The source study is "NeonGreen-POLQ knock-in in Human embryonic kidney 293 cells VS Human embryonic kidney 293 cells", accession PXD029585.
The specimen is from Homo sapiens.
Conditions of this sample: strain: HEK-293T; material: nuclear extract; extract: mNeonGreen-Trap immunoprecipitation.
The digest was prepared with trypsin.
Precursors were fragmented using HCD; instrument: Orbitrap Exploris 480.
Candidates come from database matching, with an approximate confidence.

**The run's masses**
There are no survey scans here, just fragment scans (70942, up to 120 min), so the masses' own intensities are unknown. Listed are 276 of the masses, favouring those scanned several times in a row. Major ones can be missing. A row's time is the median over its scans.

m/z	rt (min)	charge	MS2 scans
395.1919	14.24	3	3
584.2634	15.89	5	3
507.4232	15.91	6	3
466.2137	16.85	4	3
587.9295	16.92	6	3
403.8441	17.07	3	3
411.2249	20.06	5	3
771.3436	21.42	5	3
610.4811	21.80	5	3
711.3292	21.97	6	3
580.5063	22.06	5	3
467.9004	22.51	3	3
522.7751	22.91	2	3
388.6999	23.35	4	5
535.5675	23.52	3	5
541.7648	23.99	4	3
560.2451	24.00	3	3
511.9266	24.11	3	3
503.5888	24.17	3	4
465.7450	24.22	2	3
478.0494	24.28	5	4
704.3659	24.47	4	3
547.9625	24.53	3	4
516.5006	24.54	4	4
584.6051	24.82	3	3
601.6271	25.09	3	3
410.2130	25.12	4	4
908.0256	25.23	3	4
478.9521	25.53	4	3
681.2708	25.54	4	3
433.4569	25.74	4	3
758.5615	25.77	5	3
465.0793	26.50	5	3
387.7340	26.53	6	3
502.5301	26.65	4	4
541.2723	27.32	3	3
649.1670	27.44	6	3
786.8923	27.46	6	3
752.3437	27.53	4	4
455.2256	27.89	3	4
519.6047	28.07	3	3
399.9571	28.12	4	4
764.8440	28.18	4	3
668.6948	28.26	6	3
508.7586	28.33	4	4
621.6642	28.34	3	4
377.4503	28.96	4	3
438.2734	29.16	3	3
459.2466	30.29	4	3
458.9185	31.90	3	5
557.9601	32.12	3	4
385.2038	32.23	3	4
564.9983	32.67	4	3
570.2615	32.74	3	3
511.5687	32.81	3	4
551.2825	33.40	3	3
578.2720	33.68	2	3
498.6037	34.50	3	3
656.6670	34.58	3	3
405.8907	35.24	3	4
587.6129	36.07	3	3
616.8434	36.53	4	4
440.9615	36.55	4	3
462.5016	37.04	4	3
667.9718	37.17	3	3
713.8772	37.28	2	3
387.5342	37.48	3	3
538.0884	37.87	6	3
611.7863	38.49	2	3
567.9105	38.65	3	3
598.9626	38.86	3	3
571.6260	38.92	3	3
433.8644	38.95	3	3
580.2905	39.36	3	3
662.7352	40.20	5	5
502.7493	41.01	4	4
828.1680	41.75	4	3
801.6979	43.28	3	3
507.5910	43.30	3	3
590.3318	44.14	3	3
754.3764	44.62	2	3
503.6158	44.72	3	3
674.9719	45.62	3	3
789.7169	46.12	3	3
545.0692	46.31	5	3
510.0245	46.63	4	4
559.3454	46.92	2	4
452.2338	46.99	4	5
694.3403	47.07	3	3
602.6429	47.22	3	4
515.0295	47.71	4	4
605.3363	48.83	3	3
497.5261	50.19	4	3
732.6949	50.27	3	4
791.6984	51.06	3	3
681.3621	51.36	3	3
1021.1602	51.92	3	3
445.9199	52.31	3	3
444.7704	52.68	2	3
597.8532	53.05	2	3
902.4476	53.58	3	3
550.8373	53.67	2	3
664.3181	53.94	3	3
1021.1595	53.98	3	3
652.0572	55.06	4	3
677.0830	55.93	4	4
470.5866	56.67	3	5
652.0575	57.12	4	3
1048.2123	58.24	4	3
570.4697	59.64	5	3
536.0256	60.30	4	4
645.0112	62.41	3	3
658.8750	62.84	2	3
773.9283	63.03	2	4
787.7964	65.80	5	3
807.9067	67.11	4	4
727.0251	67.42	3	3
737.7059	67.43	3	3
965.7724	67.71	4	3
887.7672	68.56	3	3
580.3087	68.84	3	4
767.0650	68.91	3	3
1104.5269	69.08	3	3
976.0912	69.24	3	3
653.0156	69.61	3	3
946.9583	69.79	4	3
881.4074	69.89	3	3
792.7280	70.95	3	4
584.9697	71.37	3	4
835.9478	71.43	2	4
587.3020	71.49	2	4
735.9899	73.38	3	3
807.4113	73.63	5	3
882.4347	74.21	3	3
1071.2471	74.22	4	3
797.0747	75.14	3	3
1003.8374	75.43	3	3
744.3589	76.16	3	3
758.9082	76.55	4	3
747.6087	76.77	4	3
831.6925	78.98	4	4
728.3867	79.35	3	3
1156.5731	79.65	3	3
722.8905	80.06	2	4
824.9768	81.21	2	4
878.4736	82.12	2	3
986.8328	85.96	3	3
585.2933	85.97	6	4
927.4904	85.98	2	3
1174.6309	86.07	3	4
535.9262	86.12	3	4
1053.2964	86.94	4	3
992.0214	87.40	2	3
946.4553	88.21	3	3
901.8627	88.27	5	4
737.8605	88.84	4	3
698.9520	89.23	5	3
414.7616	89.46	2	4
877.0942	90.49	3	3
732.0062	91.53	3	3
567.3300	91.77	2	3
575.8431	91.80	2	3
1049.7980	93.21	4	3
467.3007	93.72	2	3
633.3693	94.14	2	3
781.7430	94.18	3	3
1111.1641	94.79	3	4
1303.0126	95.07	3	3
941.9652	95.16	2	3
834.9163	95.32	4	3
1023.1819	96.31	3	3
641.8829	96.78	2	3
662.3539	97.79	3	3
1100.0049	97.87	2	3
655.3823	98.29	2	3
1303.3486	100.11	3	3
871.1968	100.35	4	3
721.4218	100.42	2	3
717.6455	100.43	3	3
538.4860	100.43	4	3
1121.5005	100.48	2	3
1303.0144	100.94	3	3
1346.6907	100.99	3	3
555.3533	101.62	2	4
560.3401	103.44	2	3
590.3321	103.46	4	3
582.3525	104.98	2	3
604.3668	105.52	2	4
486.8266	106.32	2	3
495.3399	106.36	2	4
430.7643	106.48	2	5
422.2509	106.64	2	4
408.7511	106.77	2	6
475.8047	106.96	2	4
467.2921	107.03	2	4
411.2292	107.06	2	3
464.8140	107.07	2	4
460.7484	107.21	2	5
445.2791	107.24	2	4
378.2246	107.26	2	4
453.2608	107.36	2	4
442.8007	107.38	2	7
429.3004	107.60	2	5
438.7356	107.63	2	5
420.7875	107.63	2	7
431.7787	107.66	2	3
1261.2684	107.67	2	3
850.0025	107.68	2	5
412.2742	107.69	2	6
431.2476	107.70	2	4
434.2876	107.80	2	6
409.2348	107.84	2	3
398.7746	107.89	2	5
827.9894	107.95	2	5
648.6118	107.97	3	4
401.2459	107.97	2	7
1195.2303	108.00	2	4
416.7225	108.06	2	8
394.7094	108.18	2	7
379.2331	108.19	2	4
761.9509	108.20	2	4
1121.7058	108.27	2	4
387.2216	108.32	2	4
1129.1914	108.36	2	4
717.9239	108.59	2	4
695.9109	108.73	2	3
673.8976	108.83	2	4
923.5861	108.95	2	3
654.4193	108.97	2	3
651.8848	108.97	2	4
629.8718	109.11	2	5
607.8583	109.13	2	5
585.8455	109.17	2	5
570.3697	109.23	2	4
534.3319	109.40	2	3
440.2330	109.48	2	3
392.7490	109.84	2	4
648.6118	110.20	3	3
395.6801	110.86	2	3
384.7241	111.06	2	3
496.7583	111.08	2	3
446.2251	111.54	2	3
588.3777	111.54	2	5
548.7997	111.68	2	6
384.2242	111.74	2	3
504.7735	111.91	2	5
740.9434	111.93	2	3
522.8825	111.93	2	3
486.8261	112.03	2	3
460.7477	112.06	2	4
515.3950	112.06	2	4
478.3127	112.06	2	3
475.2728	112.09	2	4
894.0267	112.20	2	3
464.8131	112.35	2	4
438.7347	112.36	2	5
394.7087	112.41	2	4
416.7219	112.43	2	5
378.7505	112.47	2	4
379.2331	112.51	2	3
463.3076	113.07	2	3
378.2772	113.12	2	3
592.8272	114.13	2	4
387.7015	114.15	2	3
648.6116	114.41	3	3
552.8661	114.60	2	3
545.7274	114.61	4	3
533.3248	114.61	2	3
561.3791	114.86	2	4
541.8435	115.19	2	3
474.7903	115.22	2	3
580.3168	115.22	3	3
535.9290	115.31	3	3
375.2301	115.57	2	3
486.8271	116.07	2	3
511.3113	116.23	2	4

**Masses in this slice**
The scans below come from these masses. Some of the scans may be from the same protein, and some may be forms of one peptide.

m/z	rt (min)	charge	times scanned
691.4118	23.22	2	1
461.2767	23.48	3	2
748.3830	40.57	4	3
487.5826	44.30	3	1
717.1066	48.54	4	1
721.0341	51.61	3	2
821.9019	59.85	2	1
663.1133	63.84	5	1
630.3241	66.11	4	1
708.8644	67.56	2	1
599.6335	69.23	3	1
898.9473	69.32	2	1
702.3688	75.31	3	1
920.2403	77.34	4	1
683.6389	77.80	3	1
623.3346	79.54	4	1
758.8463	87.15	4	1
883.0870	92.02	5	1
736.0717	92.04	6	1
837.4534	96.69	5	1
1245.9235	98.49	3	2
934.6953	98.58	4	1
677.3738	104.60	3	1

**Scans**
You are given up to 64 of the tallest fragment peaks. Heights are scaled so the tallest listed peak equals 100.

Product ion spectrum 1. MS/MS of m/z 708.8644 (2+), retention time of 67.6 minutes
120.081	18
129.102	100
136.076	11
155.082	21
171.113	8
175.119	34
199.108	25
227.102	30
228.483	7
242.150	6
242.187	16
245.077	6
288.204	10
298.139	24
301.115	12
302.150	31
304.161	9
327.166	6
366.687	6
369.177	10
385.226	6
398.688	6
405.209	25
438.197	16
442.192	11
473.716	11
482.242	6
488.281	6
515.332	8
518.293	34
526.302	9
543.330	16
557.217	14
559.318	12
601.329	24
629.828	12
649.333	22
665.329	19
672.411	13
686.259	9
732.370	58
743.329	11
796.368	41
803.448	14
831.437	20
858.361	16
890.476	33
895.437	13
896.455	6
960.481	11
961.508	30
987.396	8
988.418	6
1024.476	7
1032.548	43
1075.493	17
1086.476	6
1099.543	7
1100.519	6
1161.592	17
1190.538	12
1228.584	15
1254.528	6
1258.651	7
Ions assigned: y1 +R (175.119) | y2 +L (288.204) | y4 +AE (488.281) | y5 +A (559.318) | y6 +L (672.411) | y7 +M (803.448) | y8 +S (890.476) | y9 +A (961.508) | y10 +A (1032.548) | y11 +E (1161.592) | y12 +P (1258.651) | y12++ (629.828) | b5-H2O (438.197) | internal APE (298.139) | internal APEA (369.177)
Likeliest peptide: SAPEAASMLAAELR, 0.99
Protein: Scavenger receptor class F member 2 (SCARF2, Q96GP6)
Likely interfering peptide: KLPGFPTQDDEVMM[+15.9949]LTER (3+), giving b2 (242.187) | y2 (304.161) | y3 (405.209) | y4 (518.293) | b5 (543.330) | y5 (665.329) | y6 (796.368) | y7 (895.437) | y8 (1024.476) | b10 (1099.543) | b11 (1228.584) | y10 (1254.528)

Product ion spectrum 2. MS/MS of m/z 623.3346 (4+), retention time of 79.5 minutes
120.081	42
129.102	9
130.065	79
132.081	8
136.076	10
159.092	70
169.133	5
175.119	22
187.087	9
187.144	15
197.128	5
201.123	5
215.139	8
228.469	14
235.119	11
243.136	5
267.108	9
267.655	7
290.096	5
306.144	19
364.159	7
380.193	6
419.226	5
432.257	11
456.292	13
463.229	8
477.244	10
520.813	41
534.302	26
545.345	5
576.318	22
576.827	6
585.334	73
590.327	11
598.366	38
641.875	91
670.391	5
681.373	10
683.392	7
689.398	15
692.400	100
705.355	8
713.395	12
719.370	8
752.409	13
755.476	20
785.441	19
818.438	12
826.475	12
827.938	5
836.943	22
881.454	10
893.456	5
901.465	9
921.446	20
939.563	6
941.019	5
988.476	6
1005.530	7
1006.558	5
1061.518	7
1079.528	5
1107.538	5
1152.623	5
Ions assigned: y1 +R (175.119) | y4 +GSL (432.257) | y5 +L (545.345) | y7 +PL (755.476) | y8++ +R (456.292) | y9++ +E (520.813) | y10++ +E (585.334) | y11++ +L (641.875) | y12++ +T (692.400) | y13++ +W (785.441) | y14++ +C (836.943) | y15++ +E (901.465) | b2 +VP (197.128) | b4 +HE (463.229) | b5 +L (576.318) | b6 +I (689.398) | b7 +E (818.438) | b8 +C (921.446) | y10-NH3++ (576.827) | y12-H2O++ (683.392) | y14-H2O++ (827.938) | a2 (169.133) | a8 (893.456) | internal TL-CO (187.144) | internal SL (201.123) | internal TL (215.139) | internal PH (235.119) | internal EL (243.136) | internal HE (267.108) | internal CW (290.096) | internal PHE (364.159) | internal HEL (380.193) | internal PHEL (477.244) | internal PHELI (590.327) | internal PHELIE (719.370) | Imm-W (159.092)
Likeliest peptide: VPHELIECWTLEERPLLGSLR, 0.99
Protein: BTB/POZ domain-containing protein KCTD18 (KCTD18, Q6PI47)
Likely interfering peptide: KFDLNSPWEAFPVYR (3+), giving y4 (534.302) | y5 (681.373) | b6 (705.355) | y6 (752.409) | y7 (881.454)

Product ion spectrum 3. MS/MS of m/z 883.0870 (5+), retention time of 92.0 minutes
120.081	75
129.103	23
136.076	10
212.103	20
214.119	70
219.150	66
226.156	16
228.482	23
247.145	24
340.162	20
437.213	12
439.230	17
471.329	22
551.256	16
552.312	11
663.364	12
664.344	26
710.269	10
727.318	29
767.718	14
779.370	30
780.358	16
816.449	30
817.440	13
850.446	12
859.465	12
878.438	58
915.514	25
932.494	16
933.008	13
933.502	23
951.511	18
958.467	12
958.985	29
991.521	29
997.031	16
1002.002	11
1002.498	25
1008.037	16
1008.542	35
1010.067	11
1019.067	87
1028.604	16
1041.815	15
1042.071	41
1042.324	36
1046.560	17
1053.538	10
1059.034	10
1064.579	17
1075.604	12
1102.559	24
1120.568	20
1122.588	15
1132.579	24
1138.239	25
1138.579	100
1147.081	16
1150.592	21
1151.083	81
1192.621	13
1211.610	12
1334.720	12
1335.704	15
Ions assigned: y4 (471.329) | y7 +SEE (816.449) | y8 +V (915.514) | y9 +L (1028.604) | y18++ (1019.067) | y19++ +L (1075.604) | y23++ (1334.720) | b2 +VF (247.145) | y1-H2O (129.103) | y18-H2O++ (1010.067) | b17-H2O++ (1008.542) | b19-NH3++ (1122.588) | a2 (219.150) | internal PNQ (340.162) | internal PNQV (439.230) | internal PNQVL (552.312) | Imm-F (120.081) | Imm-Y (136.076)
Likeliest peptide: VFPNQVLKPFLEDSKYQNLLPLFVGHNMLLVSEEPKVK as its M+1 isotope, 0.55
Protein: Large ribosomal subunit protein uL10m (MRPL10, Q7Z7H8), if the peptide is right

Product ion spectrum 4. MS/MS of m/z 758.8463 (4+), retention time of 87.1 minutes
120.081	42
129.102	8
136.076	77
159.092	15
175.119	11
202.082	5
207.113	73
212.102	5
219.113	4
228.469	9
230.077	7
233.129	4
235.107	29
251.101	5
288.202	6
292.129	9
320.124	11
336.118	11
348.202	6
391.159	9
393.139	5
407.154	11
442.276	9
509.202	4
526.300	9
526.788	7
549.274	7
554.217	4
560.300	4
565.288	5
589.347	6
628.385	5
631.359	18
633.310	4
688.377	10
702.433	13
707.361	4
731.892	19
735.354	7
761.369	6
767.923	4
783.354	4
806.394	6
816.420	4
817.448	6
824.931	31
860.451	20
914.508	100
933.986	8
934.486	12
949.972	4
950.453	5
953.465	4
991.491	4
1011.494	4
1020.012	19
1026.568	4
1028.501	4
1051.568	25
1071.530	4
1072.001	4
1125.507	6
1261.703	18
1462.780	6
Ions assigned: no ion series assigned
Likeliest peptide: unassigned
Part of the spectrum fits: AYGDFAWSNPLHPDIFPGLR (3+), giving y1 (175.119) | b2 (235.107) | y2 (288.202) | b3 (292.129) | b4 (407.154) | y4 (442.276) | y5 (589.347) | y6 (702.433) | y8 (914.508) | y9 (1051.568) | y11 (1261.703) | y13 (1462.780)

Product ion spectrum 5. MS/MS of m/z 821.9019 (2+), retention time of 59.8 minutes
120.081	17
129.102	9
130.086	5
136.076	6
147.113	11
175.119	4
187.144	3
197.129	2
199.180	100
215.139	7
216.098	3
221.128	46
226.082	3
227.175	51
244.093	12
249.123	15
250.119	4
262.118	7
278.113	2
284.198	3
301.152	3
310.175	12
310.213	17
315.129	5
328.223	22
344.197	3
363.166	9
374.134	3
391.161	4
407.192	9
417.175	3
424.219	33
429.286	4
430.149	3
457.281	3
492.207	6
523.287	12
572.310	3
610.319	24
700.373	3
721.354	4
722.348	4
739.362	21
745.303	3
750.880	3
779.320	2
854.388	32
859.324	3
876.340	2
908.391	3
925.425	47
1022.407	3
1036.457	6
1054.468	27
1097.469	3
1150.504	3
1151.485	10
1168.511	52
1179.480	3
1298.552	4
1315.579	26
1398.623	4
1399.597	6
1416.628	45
Ions assigned: y1 +K (147.113) | y2 +Y (310.175) | y3 +N (424.219) | y4 +V (523.287) | y5 +S (610.319) | y6 +E (739.362) | y7 +D (854.388) | y8 +A (925.425) | y9 +E (1054.468) | y10 +N (1168.511) | y11 +F (1315.579) | y12 +T (1416.628) | b2 +LI (227.175) | b3 +T (328.223) | y1-H2O (129.102) | y1-NH3 (130.086) | y3-NH3 (407.192) | y6-H2O (721.354) | y8-NH3 (908.391) | y9-H2O (1036.457) | y10-H2O (1150.504) | y10-NH3 (1151.485) | y11-NH3 (1298.552) | y12-H2O (1398.623) | y12-NH3 (1399.597) | b3-H2O (310.213) | b4-H2O (457.281) | b5-NH3 (572.310) | b6-H2O (700.373) | a2 (199.180) | internal IT-CO (187.144) | internal IT-H2O (197.129) | internal IT (215.139) | internal NE-CO (216.098) | internal TF-CO (221.128) | internal NE-H2O (226.082) | internal NE (244.093) | internal TF (249.123) | internal NY-CO (250.119) | internal FN (262.118) | internal NY (278.113) | internal SVN (301.152) | internal NEA (315.129) | internal TFN (363.166) | internal FNE (391.161) | internal TFNE (492.207) | Imm-F (120.081) | Imm-Y (136.076)
Likeliest peptide: LITFNEADESVNYK, 0.99
Protein: BTB/POZ domain-containing protein KCTD18 (KCTD18, Q6PI47)

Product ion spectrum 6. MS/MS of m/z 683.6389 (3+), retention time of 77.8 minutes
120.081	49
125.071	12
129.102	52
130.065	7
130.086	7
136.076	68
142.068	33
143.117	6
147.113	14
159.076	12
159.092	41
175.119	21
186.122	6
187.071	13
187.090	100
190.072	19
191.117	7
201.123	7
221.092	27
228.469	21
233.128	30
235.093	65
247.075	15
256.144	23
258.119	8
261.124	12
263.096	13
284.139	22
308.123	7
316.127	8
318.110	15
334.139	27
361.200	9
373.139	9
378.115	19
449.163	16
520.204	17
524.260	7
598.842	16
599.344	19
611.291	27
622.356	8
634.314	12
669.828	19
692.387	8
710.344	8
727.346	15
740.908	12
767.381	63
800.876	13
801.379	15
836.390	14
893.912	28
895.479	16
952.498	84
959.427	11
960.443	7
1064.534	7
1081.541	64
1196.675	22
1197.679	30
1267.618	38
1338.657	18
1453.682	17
Ions assigned: y1 +R (175.119) | y2 +W (361.200) | y3 +Y (524.260) | y4 +S (611.291) | y6 +GV (767.381) | y7 +K (895.479) | y8 +G (952.498) | y9 +E (1081.541) | y10 +W (1267.618) | y10++ (634.314) | y11 +A (1338.657) | y11++ (669.828) | y12 +D (1453.682) | y12++ (727.346) | y13++ +F (800.876) | y14++ +A (836.390) | y15++ +D (893.912) | y16++ +M (959.427) | b3 +MMD (378.115) | a2 (235.093) | internal DA-CO (159.076) | internal GK (186.122) | internal DA (187.071) | internal MD (247.075) | internal WE (316.127) | internal MDA (318.110) | internal DAF (334.139) | internal DAFD (449.163) | Imm-F (120.081) | Imm-Y (136.076) | Imm-W (159.092) | y13++ isotope (801.379)
Likeliest peptide: MMDAFDAWEGKGVSYWR, 0.99
Protein: BTB/POZ domain-containing protein KCTD18 (KCTD18, Q6PI47)

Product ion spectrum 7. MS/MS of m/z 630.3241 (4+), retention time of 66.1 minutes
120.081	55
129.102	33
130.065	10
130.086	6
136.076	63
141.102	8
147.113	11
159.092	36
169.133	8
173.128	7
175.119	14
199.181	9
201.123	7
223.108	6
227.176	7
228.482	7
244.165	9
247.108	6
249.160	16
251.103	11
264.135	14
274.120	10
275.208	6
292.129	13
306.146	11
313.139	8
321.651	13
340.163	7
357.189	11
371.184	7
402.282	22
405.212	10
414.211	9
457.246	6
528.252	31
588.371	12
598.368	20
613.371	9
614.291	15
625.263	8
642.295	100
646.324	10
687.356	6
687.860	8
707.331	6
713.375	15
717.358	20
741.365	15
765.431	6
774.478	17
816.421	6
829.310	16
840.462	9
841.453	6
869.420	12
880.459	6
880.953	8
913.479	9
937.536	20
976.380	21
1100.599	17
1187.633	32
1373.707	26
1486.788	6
Ions assigned: y1 +K (147.113) | y2 +K (275.208) | y5 +AEL (588.371) | y7 +SV (774.478) | y8 +Y (937.536) | y9 +Y (1100.599) | y10 +S (1187.633) | y11 +W (1373.707) | y11++ (687.356) | y12 +I (1486.788) | b3 +REA (357.189) | b4 +G (414.211) | b5 +N (528.252) | b6 +N (642.295) | b6++ (321.651) | b7 +V (741.365) | b7++ (371.184) | b8 +Q (869.420) | y1-H2O (129.102) | y1-NH3 (130.086) | y13-H2O++ (816.421) | y14-H2O++ (880.459) | y14-NH3++ (880.953) | b3-NH3 (340.163) | b6-NH3 (625.263) | b6-NH3++ (313.139) | internal SY-CO (223.108) | internal SY (251.103) | internal QY-CO (264.135) | internal WS (274.120) | internal QY (292.129) | internal QYI (405.212) | Imm-Y (136.076) | Imm-W (159.092) | y11++ isotope (687.860)
Likeliest peptide: REAGNNVQYIWSYYSVAELKK, 0.99
Protein: BTB/POZ domain-containing protein KCTD18 (KCTD18, Q6PI47)

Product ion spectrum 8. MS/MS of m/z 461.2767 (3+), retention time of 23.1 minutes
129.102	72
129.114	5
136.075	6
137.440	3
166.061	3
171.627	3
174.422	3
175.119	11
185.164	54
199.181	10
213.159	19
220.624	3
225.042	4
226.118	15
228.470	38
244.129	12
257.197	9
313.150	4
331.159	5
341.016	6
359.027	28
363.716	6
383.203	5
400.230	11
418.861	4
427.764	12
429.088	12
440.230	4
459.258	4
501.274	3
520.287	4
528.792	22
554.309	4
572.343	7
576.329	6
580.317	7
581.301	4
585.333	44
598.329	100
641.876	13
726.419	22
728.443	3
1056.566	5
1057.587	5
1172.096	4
Ions assigned: y1 +R (175.119) | y3 +PQ (400.230) | y4 +T (501.274) | y5 +P (598.329) | y6 +K (726.419) | y6++ (363.716) | y7++ +K (427.764) | y9 +SD (1056.566) | y9++ (528.792) | y10++ +L (585.333) | y11++ +L (641.876) | b2 +VL (213.159) | y3-NH3 (383.203) | y5-H2O (580.317) | y5-NH3 (581.301) | y9-NH3++ (520.287) | y10-H2O++ (576.329) | a2 (185.164) | internal PQ (226.118) | internal DK (244.129) | internal KK (257.197) | internal SDK-H2O (313.150) | internal SDK (331.159) | internal SDKK (459.258) | Imm-R (129.114)
Likeliest peptide: VLLSDKKPTPQR, 0.99
Protein: BTB/POZ domain-containing protein KCTD18 (KCTD18, Q6PI47)

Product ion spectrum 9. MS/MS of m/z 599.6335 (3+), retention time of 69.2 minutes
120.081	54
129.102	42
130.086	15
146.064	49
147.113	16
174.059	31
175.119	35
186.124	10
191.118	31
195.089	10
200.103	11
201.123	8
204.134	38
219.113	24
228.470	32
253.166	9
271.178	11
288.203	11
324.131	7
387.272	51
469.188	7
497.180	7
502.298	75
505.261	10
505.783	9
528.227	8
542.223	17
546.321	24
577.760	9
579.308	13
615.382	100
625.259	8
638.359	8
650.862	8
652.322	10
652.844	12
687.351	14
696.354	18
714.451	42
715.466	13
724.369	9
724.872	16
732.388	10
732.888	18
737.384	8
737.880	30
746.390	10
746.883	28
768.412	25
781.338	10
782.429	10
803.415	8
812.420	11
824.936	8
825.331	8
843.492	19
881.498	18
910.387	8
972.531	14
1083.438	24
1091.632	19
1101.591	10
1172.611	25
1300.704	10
Ions assigned: y1 +R (175.119) | y2 +L (288.203) | y3 +V (387.272) | y4 +D (502.298) | y5 +L (615.382) | y6 +V (714.451) | y7 +E (843.492) | y8 +E (972.531) | y9 +E (1101.591) | y10 +A (1172.611) | y11 +K (1300.704) | y11++ (650.862) | y14++ +EGH (812.420) | b1 +[+42.0106]-M (174.059) | b4 +EGH (497.180) | b9 (1083.438) | b9++ (542.223) | y2-NH3 (271.178) | y14-H2O++ (803.415) | b8-NH3++ (469.188) | a1 (146.064) | internal GH (195.089) | internal EGH (324.131)
Likeliest peptide: [+42.0106]-MEGHKAEEEVLDVLR, 0.99
Protein: BTB/POZ domain-containing protein KCTD18 (KCTD18, Q6PI47)

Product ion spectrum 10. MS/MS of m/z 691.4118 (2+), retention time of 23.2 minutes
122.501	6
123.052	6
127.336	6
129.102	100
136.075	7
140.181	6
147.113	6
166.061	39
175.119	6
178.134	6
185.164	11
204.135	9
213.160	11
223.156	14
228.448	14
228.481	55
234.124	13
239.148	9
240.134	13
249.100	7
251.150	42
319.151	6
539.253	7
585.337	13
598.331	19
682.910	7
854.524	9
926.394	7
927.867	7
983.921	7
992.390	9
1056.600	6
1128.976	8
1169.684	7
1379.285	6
The same neutral mass as scan 8, at another charge and at about the same time. Recurring here: that scan's b2, y1, y5 and y10++.
Ions assigned: y1 +R (175.119) | y5 (598.331) | y7 +KK (854.524) | y10++ +LSD (585.337) | b2 +VL (213.160) | a2 (185.164) | precursor-NH3++ (682.910)
Likeliest peptide: VLLSDKKPTPQR, 0.90
Protein: BTB/POZ domain-containing protein KCTD18 (KCTD18, Q6PI47)

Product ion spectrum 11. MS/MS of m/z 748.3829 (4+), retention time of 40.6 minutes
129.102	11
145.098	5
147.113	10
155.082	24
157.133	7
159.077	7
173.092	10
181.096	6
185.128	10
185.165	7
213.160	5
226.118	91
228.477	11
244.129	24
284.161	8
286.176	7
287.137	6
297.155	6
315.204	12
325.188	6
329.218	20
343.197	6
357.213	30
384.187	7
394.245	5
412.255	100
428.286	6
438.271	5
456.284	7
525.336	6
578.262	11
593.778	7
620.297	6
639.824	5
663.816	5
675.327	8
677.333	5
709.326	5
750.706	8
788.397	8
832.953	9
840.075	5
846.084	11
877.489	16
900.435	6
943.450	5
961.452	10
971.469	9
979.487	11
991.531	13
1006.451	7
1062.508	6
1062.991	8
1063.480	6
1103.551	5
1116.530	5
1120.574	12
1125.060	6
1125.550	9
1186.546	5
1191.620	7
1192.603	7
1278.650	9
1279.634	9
Ions assigned: y1 +K (147.113) | y3 +PA (315.204) | y4 +P (412.255) | y5 +L (525.336) | y9 (877.489) | y10 +N (991.531) | y11 +E (1120.574) | y12 +A (1191.620) | y13 +S (1278.650) | y13++ (639.824) | y21++ (979.487) | y24++ +PGH (1125.060) | b2 +AT (173.092) | b3 +A (244.129) | b4 +L (357.213) | b5 +V (456.284) | y1-H2O (129.102) | y4-H2O (394.245) | y11-NH3 (1103.551) | y24-NH3++ (1116.530) | b2-H2O (155.082) | b3-H2O (226.118) | b5-H2O (438.271) | a2 (145.098) | a4 (329.218) | a5 (428.286) | internal AL-CO (157.133) | internal GT (159.077) | internal AL (185.128) | internal LV-CO (185.165) | internal LV (213.160) | internal TAL (286.176) | internal QAS (287.137) | internal PQA (297.155) | internal PQAS (384.187)
Likeliest peptide: ATALVGTGAPGHPQASPGAASAENGGTHLPPAK, 0.90
Protein: BTB/POZ domain-containing protein KCTD18 (KCTD18, Q6PI47)

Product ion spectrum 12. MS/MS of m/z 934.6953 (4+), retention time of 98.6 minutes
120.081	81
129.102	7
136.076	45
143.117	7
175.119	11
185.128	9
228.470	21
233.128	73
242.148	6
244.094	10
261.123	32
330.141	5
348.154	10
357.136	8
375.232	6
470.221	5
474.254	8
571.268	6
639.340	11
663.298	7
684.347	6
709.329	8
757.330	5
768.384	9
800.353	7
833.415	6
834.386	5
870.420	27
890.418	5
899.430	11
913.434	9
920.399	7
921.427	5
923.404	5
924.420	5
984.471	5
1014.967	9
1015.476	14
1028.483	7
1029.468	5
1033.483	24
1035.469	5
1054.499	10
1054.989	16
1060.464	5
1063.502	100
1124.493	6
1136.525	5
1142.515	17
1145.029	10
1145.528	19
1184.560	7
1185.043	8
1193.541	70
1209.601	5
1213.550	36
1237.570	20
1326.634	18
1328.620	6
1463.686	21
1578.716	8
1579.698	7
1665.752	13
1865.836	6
Ions assigned: y1 +R (175.119) | y3 +SL (375.232) | y5 +TY (639.340) | y6 +E (768.384) | y7 +M (899.430) | y8 +E (1028.483) | y9 +N (1142.515) | y10 +A (1213.550) | y11 +L (1326.634) | y12 +H (1463.686) | y13 +D (1578.716) | y14 +S (1665.752) | y17++ +YSL (1014.967) | y18++ +P (1063.502) | y18+++ (709.329) | y19++ +Y (1145.029) | y20++ +P (1193.541) | y30+++ (1184.560) | b2 +IA (185.128) | b6 (684.347) | b8 +AD (870.420) | b9 +Y (1033.483) | b11 +FG (1237.570) | y9-H2O (1124.493) | y16-H2O++ (924.420) | y18-H2O++ (1054.499) | y18-NH3++ (1054.989) | y19-NH3++ (1136.525) | y20-NH3++ (1185.043) | b9-H2O (1015.476) | internal PY-CO (233.128) | internal LQ (242.148) | internal NE (244.094) | internal PY (261.123) | internal PYS-H2O (330.141) | internal PYS (348.154) | internal PYSLSD (663.298) | Imm-F (120.081) | Imm-Y (136.076) | y19++ isotope (1145.528)
Likeliest peptide: IALQEEADYFGIPYPYSLSDHLANEMETYSLR, 0.99
Protein: BTB/POZ domain-containing protein KCTD18 (KCTD18, Q6PI47)

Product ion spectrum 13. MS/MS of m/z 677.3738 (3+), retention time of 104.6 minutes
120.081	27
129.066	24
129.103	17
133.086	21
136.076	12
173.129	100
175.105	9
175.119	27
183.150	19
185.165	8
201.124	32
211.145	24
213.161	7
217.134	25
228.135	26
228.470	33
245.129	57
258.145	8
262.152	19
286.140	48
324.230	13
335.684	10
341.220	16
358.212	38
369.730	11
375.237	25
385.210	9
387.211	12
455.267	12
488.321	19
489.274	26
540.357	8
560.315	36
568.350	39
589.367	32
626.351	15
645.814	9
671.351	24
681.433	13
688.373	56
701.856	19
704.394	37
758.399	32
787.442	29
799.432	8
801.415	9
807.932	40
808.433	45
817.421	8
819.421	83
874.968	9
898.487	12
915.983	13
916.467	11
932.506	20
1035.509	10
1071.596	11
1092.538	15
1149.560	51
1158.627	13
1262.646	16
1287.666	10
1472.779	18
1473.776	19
Ions assigned: y1 +R (175.119) | y2 +S (262.152) | y3 +L (375.237) | y4 +I (488.321) | y5 +T (589.367) | y6 +D (704.394) | y7 +D (819.421) | y8 +I (932.506) | y9 +C (1035.509) | y10 +G (1092.538) | y11 +G (1149.560) | y12 +L (1262.646) | y13++ +L (688.373) | y14 +P (1472.779) | b2 +TV (201.124) | y3-NH3 (358.212) | y7-H2O (801.415) | a2 (173.129) | internal LP-CO (183.150) | internal LP (211.145) | internal PF-CO (217.134) | internal LGG (228.135) | internal PF (245.129) | internal LPL (324.230) | internal LLGG (341.220) | internal PFLP (455.267) | internal PFLPL (568.350) | internal PFLPLL (681.433) | Imm-F (120.081) | y14 isotope (1473.776)
Likeliest peptide: TVPFLPLLGGCIDDTILSR, 0.99
Protein: Large ribosomal subunit protein uL10m (MRPL10, Q7Z7H8)

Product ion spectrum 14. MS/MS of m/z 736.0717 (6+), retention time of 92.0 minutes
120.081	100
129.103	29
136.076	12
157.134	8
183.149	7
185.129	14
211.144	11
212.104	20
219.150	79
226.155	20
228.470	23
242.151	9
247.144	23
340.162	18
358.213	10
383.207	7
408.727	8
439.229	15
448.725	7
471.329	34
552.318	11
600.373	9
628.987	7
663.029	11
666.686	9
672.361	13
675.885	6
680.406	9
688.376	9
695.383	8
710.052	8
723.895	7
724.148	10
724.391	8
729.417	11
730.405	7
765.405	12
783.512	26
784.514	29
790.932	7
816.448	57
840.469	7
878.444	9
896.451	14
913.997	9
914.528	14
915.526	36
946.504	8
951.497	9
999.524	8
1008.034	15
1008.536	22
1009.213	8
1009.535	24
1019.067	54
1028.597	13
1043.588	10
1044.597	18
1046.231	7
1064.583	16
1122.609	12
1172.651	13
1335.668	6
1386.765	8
Ions assigned: y4 (471.329) | y5 +E (600.373) | y6 +E (729.417) | y7 +S (816.448) | y7++ (408.727) | y8 +V (915.526) | y9 +L (1028.597) | y12 +NML (1386.765) | y14++ +GH (790.932) | y15++ +V (840.469) | y16++ +F (913.997) | y18++ +PL (1019.067) | b2 +VF (247.144) | y1-H2O (129.103) | b17-H2O++ (1008.536) | a2 (219.150) | internal LP-CO (183.149) | internal LP (211.144) | internal PN (212.104) | internal KP (226.155) | internal PNQ (340.162) | internal PFL (358.213) | internal PNQV (439.229) | internal PNQVL (552.318) | internal PNQVLK (680.406) | Imm-F (120.081) | Imm-Y (136.076)
Likeliest peptide: VFPNQVLKPFLEDSKYQNLLPLFVGHNMLLVSEEPKVK as its M+1 isotope, 0.75 or VFPN[+0.9840]QVLKPFLEDSKYQNLLPLFVGHNMLLVSEEPKVK, 0.05
Protein: Large ribosomal subunit protein uL10m (MRPL10, Q7Z7H8), if the peptide is right

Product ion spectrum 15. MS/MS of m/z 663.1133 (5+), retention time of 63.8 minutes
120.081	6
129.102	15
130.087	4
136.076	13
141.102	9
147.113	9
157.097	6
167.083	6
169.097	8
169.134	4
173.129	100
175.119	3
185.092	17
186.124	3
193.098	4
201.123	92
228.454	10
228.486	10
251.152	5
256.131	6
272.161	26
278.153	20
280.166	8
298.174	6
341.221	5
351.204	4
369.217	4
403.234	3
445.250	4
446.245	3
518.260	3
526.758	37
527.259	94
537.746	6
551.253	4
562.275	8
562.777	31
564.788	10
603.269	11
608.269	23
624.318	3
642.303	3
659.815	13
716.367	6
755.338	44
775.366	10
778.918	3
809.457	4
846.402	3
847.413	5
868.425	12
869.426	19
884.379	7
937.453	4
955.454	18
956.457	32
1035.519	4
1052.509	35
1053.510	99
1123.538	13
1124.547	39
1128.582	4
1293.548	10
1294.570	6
Ions assigned: y1 +K (147.113) | y2 +M (278.153) | y5 +NYS (642.303) | y10 (1293.548) | y15++ (884.379) | b2 +IH (251.152) | b9 (937.453) | b10++ +H (537.746) | b11++ +M (603.269) | b12++ +L (659.815) | b13++ +I (716.367) | y1-H2O (129.102) | y1-NH3 (130.087) | b21-NH3++ (1123.538) | Imm-F (120.081) | Imm-Y (136.076)
Likeliest peptide: IHSVDQGAEHMLILSSDGKPFEYDNYSMK, 0.90
Protein: E3 ISG15--protein ligase HERC5 (HERC5, Q9UII4)

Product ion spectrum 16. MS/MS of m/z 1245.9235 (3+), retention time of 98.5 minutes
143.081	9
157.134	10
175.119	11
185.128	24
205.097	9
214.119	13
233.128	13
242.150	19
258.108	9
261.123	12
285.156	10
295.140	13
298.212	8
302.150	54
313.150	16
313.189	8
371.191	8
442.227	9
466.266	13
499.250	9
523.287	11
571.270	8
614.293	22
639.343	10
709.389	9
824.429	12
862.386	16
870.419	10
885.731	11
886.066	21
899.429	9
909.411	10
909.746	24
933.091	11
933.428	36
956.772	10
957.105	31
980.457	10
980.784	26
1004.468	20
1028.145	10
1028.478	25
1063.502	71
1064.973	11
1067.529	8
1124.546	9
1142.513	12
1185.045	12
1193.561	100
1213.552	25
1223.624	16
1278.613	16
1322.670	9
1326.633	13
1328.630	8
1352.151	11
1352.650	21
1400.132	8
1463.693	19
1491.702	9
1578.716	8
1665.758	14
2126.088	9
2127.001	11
The same neutral mass as scan 12, at another charge and at about the same time. The peaks in common include scan 12's y9, y10, y11, y12, y13, y14, y18++ and y20++.
Ions assigned: y1 +R (175.119) | y5 (639.343) | y7 +ME (899.429) | y8 +E (1028.478) | y9 +N (1142.513) | y10 +A (1213.552) | y11 +L (1326.633) | y12 +H (1463.693) | y13 +D (1578.716) | y14 +S (1665.758) | y16++ +SL (933.428) | y18++ +PY (1063.502) | y20++ +PY (1193.561) | y22++ +GI (1278.613) | y23++ +F (1352.151) | b2 +IA (185.128) | b3 +L (298.212) | b8 (870.419) | y20-NH3++ (1185.045) | a2 (157.134) | internal FG (205.097) | internal PY-CO (233.128) | internal LQ (242.150) | internal QE (258.108) | internal PY (261.123) | internal ALQ (313.189) | internal LQE (371.191) | internal ALQE (442.227) | y23++ isotope (1352.650)
Likeliest peptide: IALQEEADYFGIPYPYSLSDHLANEMETYSLR, 0.99
Protein: BTB/POZ domain-containing protein KCTD18 (KCTD18, Q6PI47)

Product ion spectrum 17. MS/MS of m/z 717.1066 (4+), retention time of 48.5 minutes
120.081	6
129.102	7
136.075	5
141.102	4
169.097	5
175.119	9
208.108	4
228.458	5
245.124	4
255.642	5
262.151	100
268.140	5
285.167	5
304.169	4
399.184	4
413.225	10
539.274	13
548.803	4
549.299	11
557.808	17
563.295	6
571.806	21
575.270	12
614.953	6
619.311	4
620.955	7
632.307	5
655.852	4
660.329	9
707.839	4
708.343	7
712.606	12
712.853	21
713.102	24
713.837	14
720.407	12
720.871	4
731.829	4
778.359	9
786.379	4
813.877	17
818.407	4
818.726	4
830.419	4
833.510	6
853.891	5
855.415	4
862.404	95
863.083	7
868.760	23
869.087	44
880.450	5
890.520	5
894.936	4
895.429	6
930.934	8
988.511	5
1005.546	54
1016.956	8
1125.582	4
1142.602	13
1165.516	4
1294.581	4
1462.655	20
Ions assigned: no ion series assigned
Likeliest peptide: no reliable match

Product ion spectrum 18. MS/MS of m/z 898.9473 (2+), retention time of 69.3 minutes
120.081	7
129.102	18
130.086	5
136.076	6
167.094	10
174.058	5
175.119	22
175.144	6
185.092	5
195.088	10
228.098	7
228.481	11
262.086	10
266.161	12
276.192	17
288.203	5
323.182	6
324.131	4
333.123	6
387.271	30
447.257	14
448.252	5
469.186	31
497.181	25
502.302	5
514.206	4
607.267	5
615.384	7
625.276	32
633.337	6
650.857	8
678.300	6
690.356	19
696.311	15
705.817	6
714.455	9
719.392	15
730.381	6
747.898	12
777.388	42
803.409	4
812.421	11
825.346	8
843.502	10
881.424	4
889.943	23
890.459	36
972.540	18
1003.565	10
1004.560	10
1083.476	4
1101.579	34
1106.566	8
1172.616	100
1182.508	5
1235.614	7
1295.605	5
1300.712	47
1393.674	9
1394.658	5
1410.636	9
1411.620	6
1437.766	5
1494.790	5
The same neutral mass as scan 9, in a different charge state and at about the same time. Recurring here: that scan's y6, y7, y8, y9, y10, y11, y11++ and y14++.
Ions assigned: y1 +R (175.119) | y2 +L (288.203) | y3 +V (387.271) | y4 +D (502.302) | y5 +L (615.384) | y6 +V (714.455) | y7 +E (843.502) | y8 +E (972.540) | y9 +E (1101.579) | y10 +A (1172.616) | y11 +K (1300.712) | y11++ (650.857) | y12 +H (1437.766) | y12++ (719.392) | y13 +G (1494.790) | y13++ (747.898) | y14++ +E (812.421) | b1 +[+42.0106]-M (174.058) | b4 +EGH (497.181) | b5 +K (625.276) | b6 +A (696.311) | b7 +E (825.346) | b10 +EEV (1182.508) | b11 +L (1295.605) | b12 +D (1410.636) | b12++ (705.817) | y14-H2O++ (803.409) | b5-H2O (607.267) | b6-H2O (678.300) | b8-NH3++ (469.186) | precursor-H2O++ (889.943) | internal GH-CO (167.094) | internal GH (195.088) | internal HK (266.161) | internal GHK (323.182) | internal EGH (324.131)
Likeliest peptide: [+42.0106]-MEGHKAEEEVLDVLR, 0.99
Protein: BTB/POZ domain-containing protein KCTD18 (KCTD18, Q6PI47)

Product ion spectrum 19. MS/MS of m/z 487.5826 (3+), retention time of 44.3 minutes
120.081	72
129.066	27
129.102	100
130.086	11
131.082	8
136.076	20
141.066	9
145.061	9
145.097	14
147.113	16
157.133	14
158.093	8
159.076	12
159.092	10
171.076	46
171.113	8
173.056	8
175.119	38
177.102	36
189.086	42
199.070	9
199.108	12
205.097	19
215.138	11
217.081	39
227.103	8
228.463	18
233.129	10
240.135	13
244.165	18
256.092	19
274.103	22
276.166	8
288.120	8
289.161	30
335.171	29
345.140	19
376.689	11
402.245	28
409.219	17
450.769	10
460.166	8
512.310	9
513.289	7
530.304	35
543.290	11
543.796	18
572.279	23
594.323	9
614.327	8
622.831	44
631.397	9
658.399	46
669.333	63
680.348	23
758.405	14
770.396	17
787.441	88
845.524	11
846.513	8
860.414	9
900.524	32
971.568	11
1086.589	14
Ions assigned: y1 +R (175.119) | y3 +GG (289.161) | y4 +L (402.245) | y5 +Q (530.304) | y6 +K (658.399) | y7 +E (787.441) | y8 +I (900.524) | y8++ (450.769) | y9 +A (971.568) | y10 +D (1086.589) | y10++ (543.796) | y11++ +T (594.323) | y12++ +G (622.831) | y13++ +D (680.348) | b2 +TD (217.081) | b3 +G (274.103) | y1-NH3 (158.093) | b2-H2O (199.070) | b3-H2O (256.092) | a2 (189.086) | internal GT-CO (131.082) | internal GT-H2O (141.066) | internal DG-CO (145.061) | internal GT (159.076) | internal LG (171.113) | internal DG (173.056) | internal TDA (288.120) | internal GTDA (345.140)
Likeliest peptide: TDGTDAIEKQLGGR, 0.99
Protein: BTB/POZ domain-containing protein KCTD18 (KCTD18, Q6PI47)

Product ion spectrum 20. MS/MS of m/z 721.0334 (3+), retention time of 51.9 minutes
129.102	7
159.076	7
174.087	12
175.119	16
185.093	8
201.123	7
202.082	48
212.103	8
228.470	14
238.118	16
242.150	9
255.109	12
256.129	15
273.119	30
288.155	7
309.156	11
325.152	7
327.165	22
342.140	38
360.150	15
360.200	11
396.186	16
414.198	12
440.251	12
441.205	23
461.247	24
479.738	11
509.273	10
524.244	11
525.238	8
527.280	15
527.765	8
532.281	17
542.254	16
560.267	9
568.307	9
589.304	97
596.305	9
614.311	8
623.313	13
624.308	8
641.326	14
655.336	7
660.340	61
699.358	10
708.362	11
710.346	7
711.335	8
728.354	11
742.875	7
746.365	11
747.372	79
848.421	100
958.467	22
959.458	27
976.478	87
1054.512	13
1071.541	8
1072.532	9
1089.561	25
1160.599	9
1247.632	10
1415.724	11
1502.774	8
Ions assigned: y1 +R (175.119) | y3 +AN (360.200) | y4 +T (461.247) | y5 +A (532.281) | y6 +G (589.304) | y7 +A (660.340) | y8 +S (747.372) | y9 +T (848.421) | y10 +Q (976.478) | y11 +I (1089.561) | y12 +A (1160.599) | y13 +S (1247.632) | y15 +PA (1415.724) | y15++ (708.362) | b2 +NS (202.082) | b3 +A (273.119) | b4 +S (360.150) | b6 +VT (560.267) | b8 +VS (746.365) | b12 (1072.532) | y10-H2O (958.467) | y10-NH3 (959.458) | y10-H2O++ (479.738) | y15-H2O++ (699.358) | y16-H2O++ (742.875) | b3-H2O (255.109) | b4-H2O (342.140) | b5-H2O (441.205) | b6-H2O (542.254) | b7-H2O (641.326) | b8-H2O (728.354) | b12-H2O (1054.512) | a2 (174.087) | internal SA (159.076) | internal SP (185.093) | internal VT (201.123) | internal SPA-H2O (238.118) | internal IQ (242.150) | internal SPA (256.129) | internal SVT (288.155) | internal PASA (327.165) | internal PASAI (440.251) | internal PASAIQ (568.307)
Likeliest peptide: NSASVTVSPASAIQTSAGATANR, 0.99
Protein: BTB/POZ domain-containing protein KCTD18 (KCTD18, Q6PI47)

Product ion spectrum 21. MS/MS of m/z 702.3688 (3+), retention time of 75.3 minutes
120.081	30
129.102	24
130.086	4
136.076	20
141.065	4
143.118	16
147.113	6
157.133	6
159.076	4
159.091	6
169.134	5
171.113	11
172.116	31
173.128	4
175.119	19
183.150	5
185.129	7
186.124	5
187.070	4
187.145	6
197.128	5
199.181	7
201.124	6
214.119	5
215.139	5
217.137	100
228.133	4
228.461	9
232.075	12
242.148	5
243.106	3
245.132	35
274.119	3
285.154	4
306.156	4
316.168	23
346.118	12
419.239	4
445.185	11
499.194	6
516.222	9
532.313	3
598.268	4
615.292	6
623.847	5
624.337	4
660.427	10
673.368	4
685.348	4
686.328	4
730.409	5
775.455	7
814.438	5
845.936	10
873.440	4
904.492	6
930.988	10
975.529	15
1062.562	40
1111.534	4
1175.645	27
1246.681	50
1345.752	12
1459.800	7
Ions assigned: y1 +R (175.119) | y2 +M (306.156) | y3 +L (419.239) | y5 +KL (660.427) | y6 +D (775.455) | y7 +E (904.492) | y8 +A (975.529) | y9 +S (1062.562) | y10 +L (1175.645) | y11 +A (1246.681) | y11++ (623.847) | y12 +V (1345.752) | y13 +N (1459.800) | y13++ (730.409) | y15++ +CQ (845.936) | y17++ +AV (930.988) | b2 +MI (245.132) | b3 +A (316.168) | a2 (217.137) | internal SA-H2O (141.065) | internal AV-CO (143.118) | internal IA-CO (157.133) | internal SA (159.076) | internal AV (171.113) | internal LS-CO (173.128) | internal IA (185.129) | internal NV-CO (186.124) | internal LS (201.124) | internal NV (214.119) | internal CQ (232.075) | internal NVA (285.154) | internal CQN (346.118) | internal VCQN (445.185)
Likeliest peptide: MIAVCQNVALSAEDKLLMR, 0.99
Protein: Large ribosomal subunit protein uL10m (MRPL10, Q7Z7H8)

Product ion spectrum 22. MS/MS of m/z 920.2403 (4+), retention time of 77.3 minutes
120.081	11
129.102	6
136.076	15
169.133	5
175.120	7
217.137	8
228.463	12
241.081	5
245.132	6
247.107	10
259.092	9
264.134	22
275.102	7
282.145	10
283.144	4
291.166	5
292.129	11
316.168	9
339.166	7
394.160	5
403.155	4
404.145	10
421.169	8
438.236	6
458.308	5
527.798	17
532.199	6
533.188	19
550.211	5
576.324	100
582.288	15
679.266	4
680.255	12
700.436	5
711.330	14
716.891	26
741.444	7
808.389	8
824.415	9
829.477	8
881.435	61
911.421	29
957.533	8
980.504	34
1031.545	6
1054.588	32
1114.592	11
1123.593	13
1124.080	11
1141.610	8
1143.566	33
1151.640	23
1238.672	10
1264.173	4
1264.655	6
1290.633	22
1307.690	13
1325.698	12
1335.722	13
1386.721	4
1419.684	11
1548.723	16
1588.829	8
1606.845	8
Ions assigned: y1 +R (175.120) | y4 +GLI (458.308) | y6 +EI (700.436) | y7 +E (829.477) | y8 +Q (957.533) | y9 +P (1054.588) | y9++ (527.798) | y10 +P (1151.640) | y10++ (576.324) | y11 +S (1238.672) | y12 +P (1335.722) | y13++ +P (716.891) | b2 +LM (245.132) | b3 +A (316.168) | b7 (808.389) | b19++ (1031.545) | b21++ +PS (1123.593) | b21-H2O++ (1114.592) | a2 (217.137) | internal PSP-H2O (264.134) | internal PSP (282.145) | internal TEY (394.160) | Imm-Y (136.076)
Likeliest peptide: LMAVTEYIPPKPAIHPSCLPSPPSPPQEEIGLIR, 0.90
Protein: Large ribosomal subunit protein uL10m (MRPL10, Q7Z7H8)
Likely interfering peptide: QYEEFYVGLEGSFGSK (2+), giving y3 (291.166) | b2 (292.129) | b3 (421.169) | y4 (438.236) | b4 (550.211) | y6 (582.288) | y7 (711.330) | y8 (824.415) | y9 (881.435) | y10 (980.504) | y11 (1143.566) | y12 (1290.633) | y13 (1419.684) | y14 (1548.723)

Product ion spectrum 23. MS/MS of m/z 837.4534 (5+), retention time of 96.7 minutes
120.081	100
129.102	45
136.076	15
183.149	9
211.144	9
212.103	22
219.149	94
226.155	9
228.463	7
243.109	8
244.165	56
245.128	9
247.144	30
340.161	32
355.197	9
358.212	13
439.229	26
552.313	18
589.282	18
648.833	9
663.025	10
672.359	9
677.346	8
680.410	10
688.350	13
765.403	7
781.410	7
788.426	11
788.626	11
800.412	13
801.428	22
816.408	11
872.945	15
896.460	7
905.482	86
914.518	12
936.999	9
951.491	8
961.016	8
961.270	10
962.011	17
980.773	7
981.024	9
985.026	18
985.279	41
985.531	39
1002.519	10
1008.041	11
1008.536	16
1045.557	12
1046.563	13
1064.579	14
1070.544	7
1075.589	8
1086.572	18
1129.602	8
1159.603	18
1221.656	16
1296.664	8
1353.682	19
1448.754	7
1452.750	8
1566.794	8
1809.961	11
Ions assigned: y2 +PK (244.165) | y5 +SEE (589.282) | y6 +V (688.350) | y7 +L (801.428) | y8 +L (914.518) | y9 +M (1045.557) | y10 +N (1159.603) | y11 +H (1296.664) | y11++ (648.833) | y12 +G (1353.682) | y12++ (677.346) | y13 +V (1452.750) | y14++ +F (800.412) | y16 +PL (1809.961) | y16++ (905.482) | y19++ +NLL (1075.589) | y28+++ (1086.572) | b2 +VF (247.144) | y1-H2O (129.102) | y2-H2O (226.155) | y3-H2O (355.197) | b17-H2O++ (1008.536) | a2 (219.149) | precursor++++ (1046.563) | internal LP-CO (183.149) | internal LP (211.144) | internal PN (212.103) | internal NQ (243.109) | internal FP (245.128) | internal PNQ (340.161) | internal PFL (358.212) | internal PNQV (439.229) | internal PNQVL (552.313) | internal PNQVLK (680.410) | Imm-F (120.081) | Imm-Y (136.076)
Likeliest peptide: VFPNQVLKPFLEDSKYQNLLPLFVGHNMLLVSEEPK, 0.90
Protein: Large ribosomal subunit protein uL10m (MRPL10, Q7Z7H8)

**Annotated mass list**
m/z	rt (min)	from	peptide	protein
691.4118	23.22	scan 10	VLLSDKKPTPQR	KCTD18
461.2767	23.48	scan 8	VLLSDKKPTPQR	KCTD18
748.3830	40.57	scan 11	ATALVGTGAPGHPQASPGAASAENGGTHLPPAK	KCTD18
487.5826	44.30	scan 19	TDGTDAIEKQLGGR	KCTD18
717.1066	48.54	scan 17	unassigned	-
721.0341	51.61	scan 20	NSASVTVSPASAIQTSAGATANR	KCTD18
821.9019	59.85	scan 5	LITFNEADESVNYK	KCTD18
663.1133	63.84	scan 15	IHSVDQGAEHMLILSSDGKPFEYDNYSMK	HERC5
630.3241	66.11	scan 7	REAGNNVQYIWSYYSVAELKK	KCTD18
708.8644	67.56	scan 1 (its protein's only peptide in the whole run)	SAPEAASMLAAELR	SCARF2 (rests on one peptide)
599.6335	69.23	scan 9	[+42.0106]-MEGHKAEEEVLDVLR	KCTD18
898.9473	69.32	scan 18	[+42.0106]-MEGHKAEEEVLDVLR	KCTD18
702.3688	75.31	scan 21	MIAVCQNVALSAEDKLLMR	MRPL10
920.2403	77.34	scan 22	LMAVTEYIPPKPAIHPSCLPSPPSPPQEEIGLIR	MRPL10
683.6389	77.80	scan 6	MMDAFDAWEGKGVSYWR	KCTD18
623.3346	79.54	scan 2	VPHELIECWTLEERPLLGSLR	KCTD18
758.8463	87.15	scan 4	unassigned	-
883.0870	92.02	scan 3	VFPNQVLKPFLEDSKYQNLLPLFVGHNMLLVSEEPKVK as its M+1 isotope (uncertain)	MRPL10, if the peptide is right
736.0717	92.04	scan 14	VFPNQVLKPFLEDSKYQNLLPLFVGHNMLLVSEEPKVK as its M+1 isotope (uncertain)	MRPL10, if the peptide is right
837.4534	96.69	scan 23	VFPNQVLKPFLEDSKYQNLLPLFVGHNMLLVSEEPK	MRPL10
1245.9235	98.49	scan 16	IALQEEADYFGIPYPYSLSDHLANEMETYSLR	KCTD18
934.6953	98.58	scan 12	IALQEEADYFGIPYPYSLSDHLANEMETYSLR	KCTD18
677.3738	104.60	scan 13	TVPFLPLLGGCIDDTILSR	MRPL10

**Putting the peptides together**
- Scans 2, 5, 6, 7, 8, 9, 10, 11, 12, 16, 18, 19 and 20: 10 peptides of BTB/POZ domain-containing protein KCTD18 (KCTD18, Q6PI47). These scans cover residues 1-15, 86-117, 167-180, 189-247, 257-270, 291-313 and 331-375 of its 426 residues.
- Scans 13, 21, 22 and 23: 4 peptides of Large ribosomal subunit protein uL10m (MRPL10, Q7Z7H8). These scans cover residues 47-80, 95-113, 125-160 and 170-188 of its 261 residues. Scans 3 and 14 may belong here too.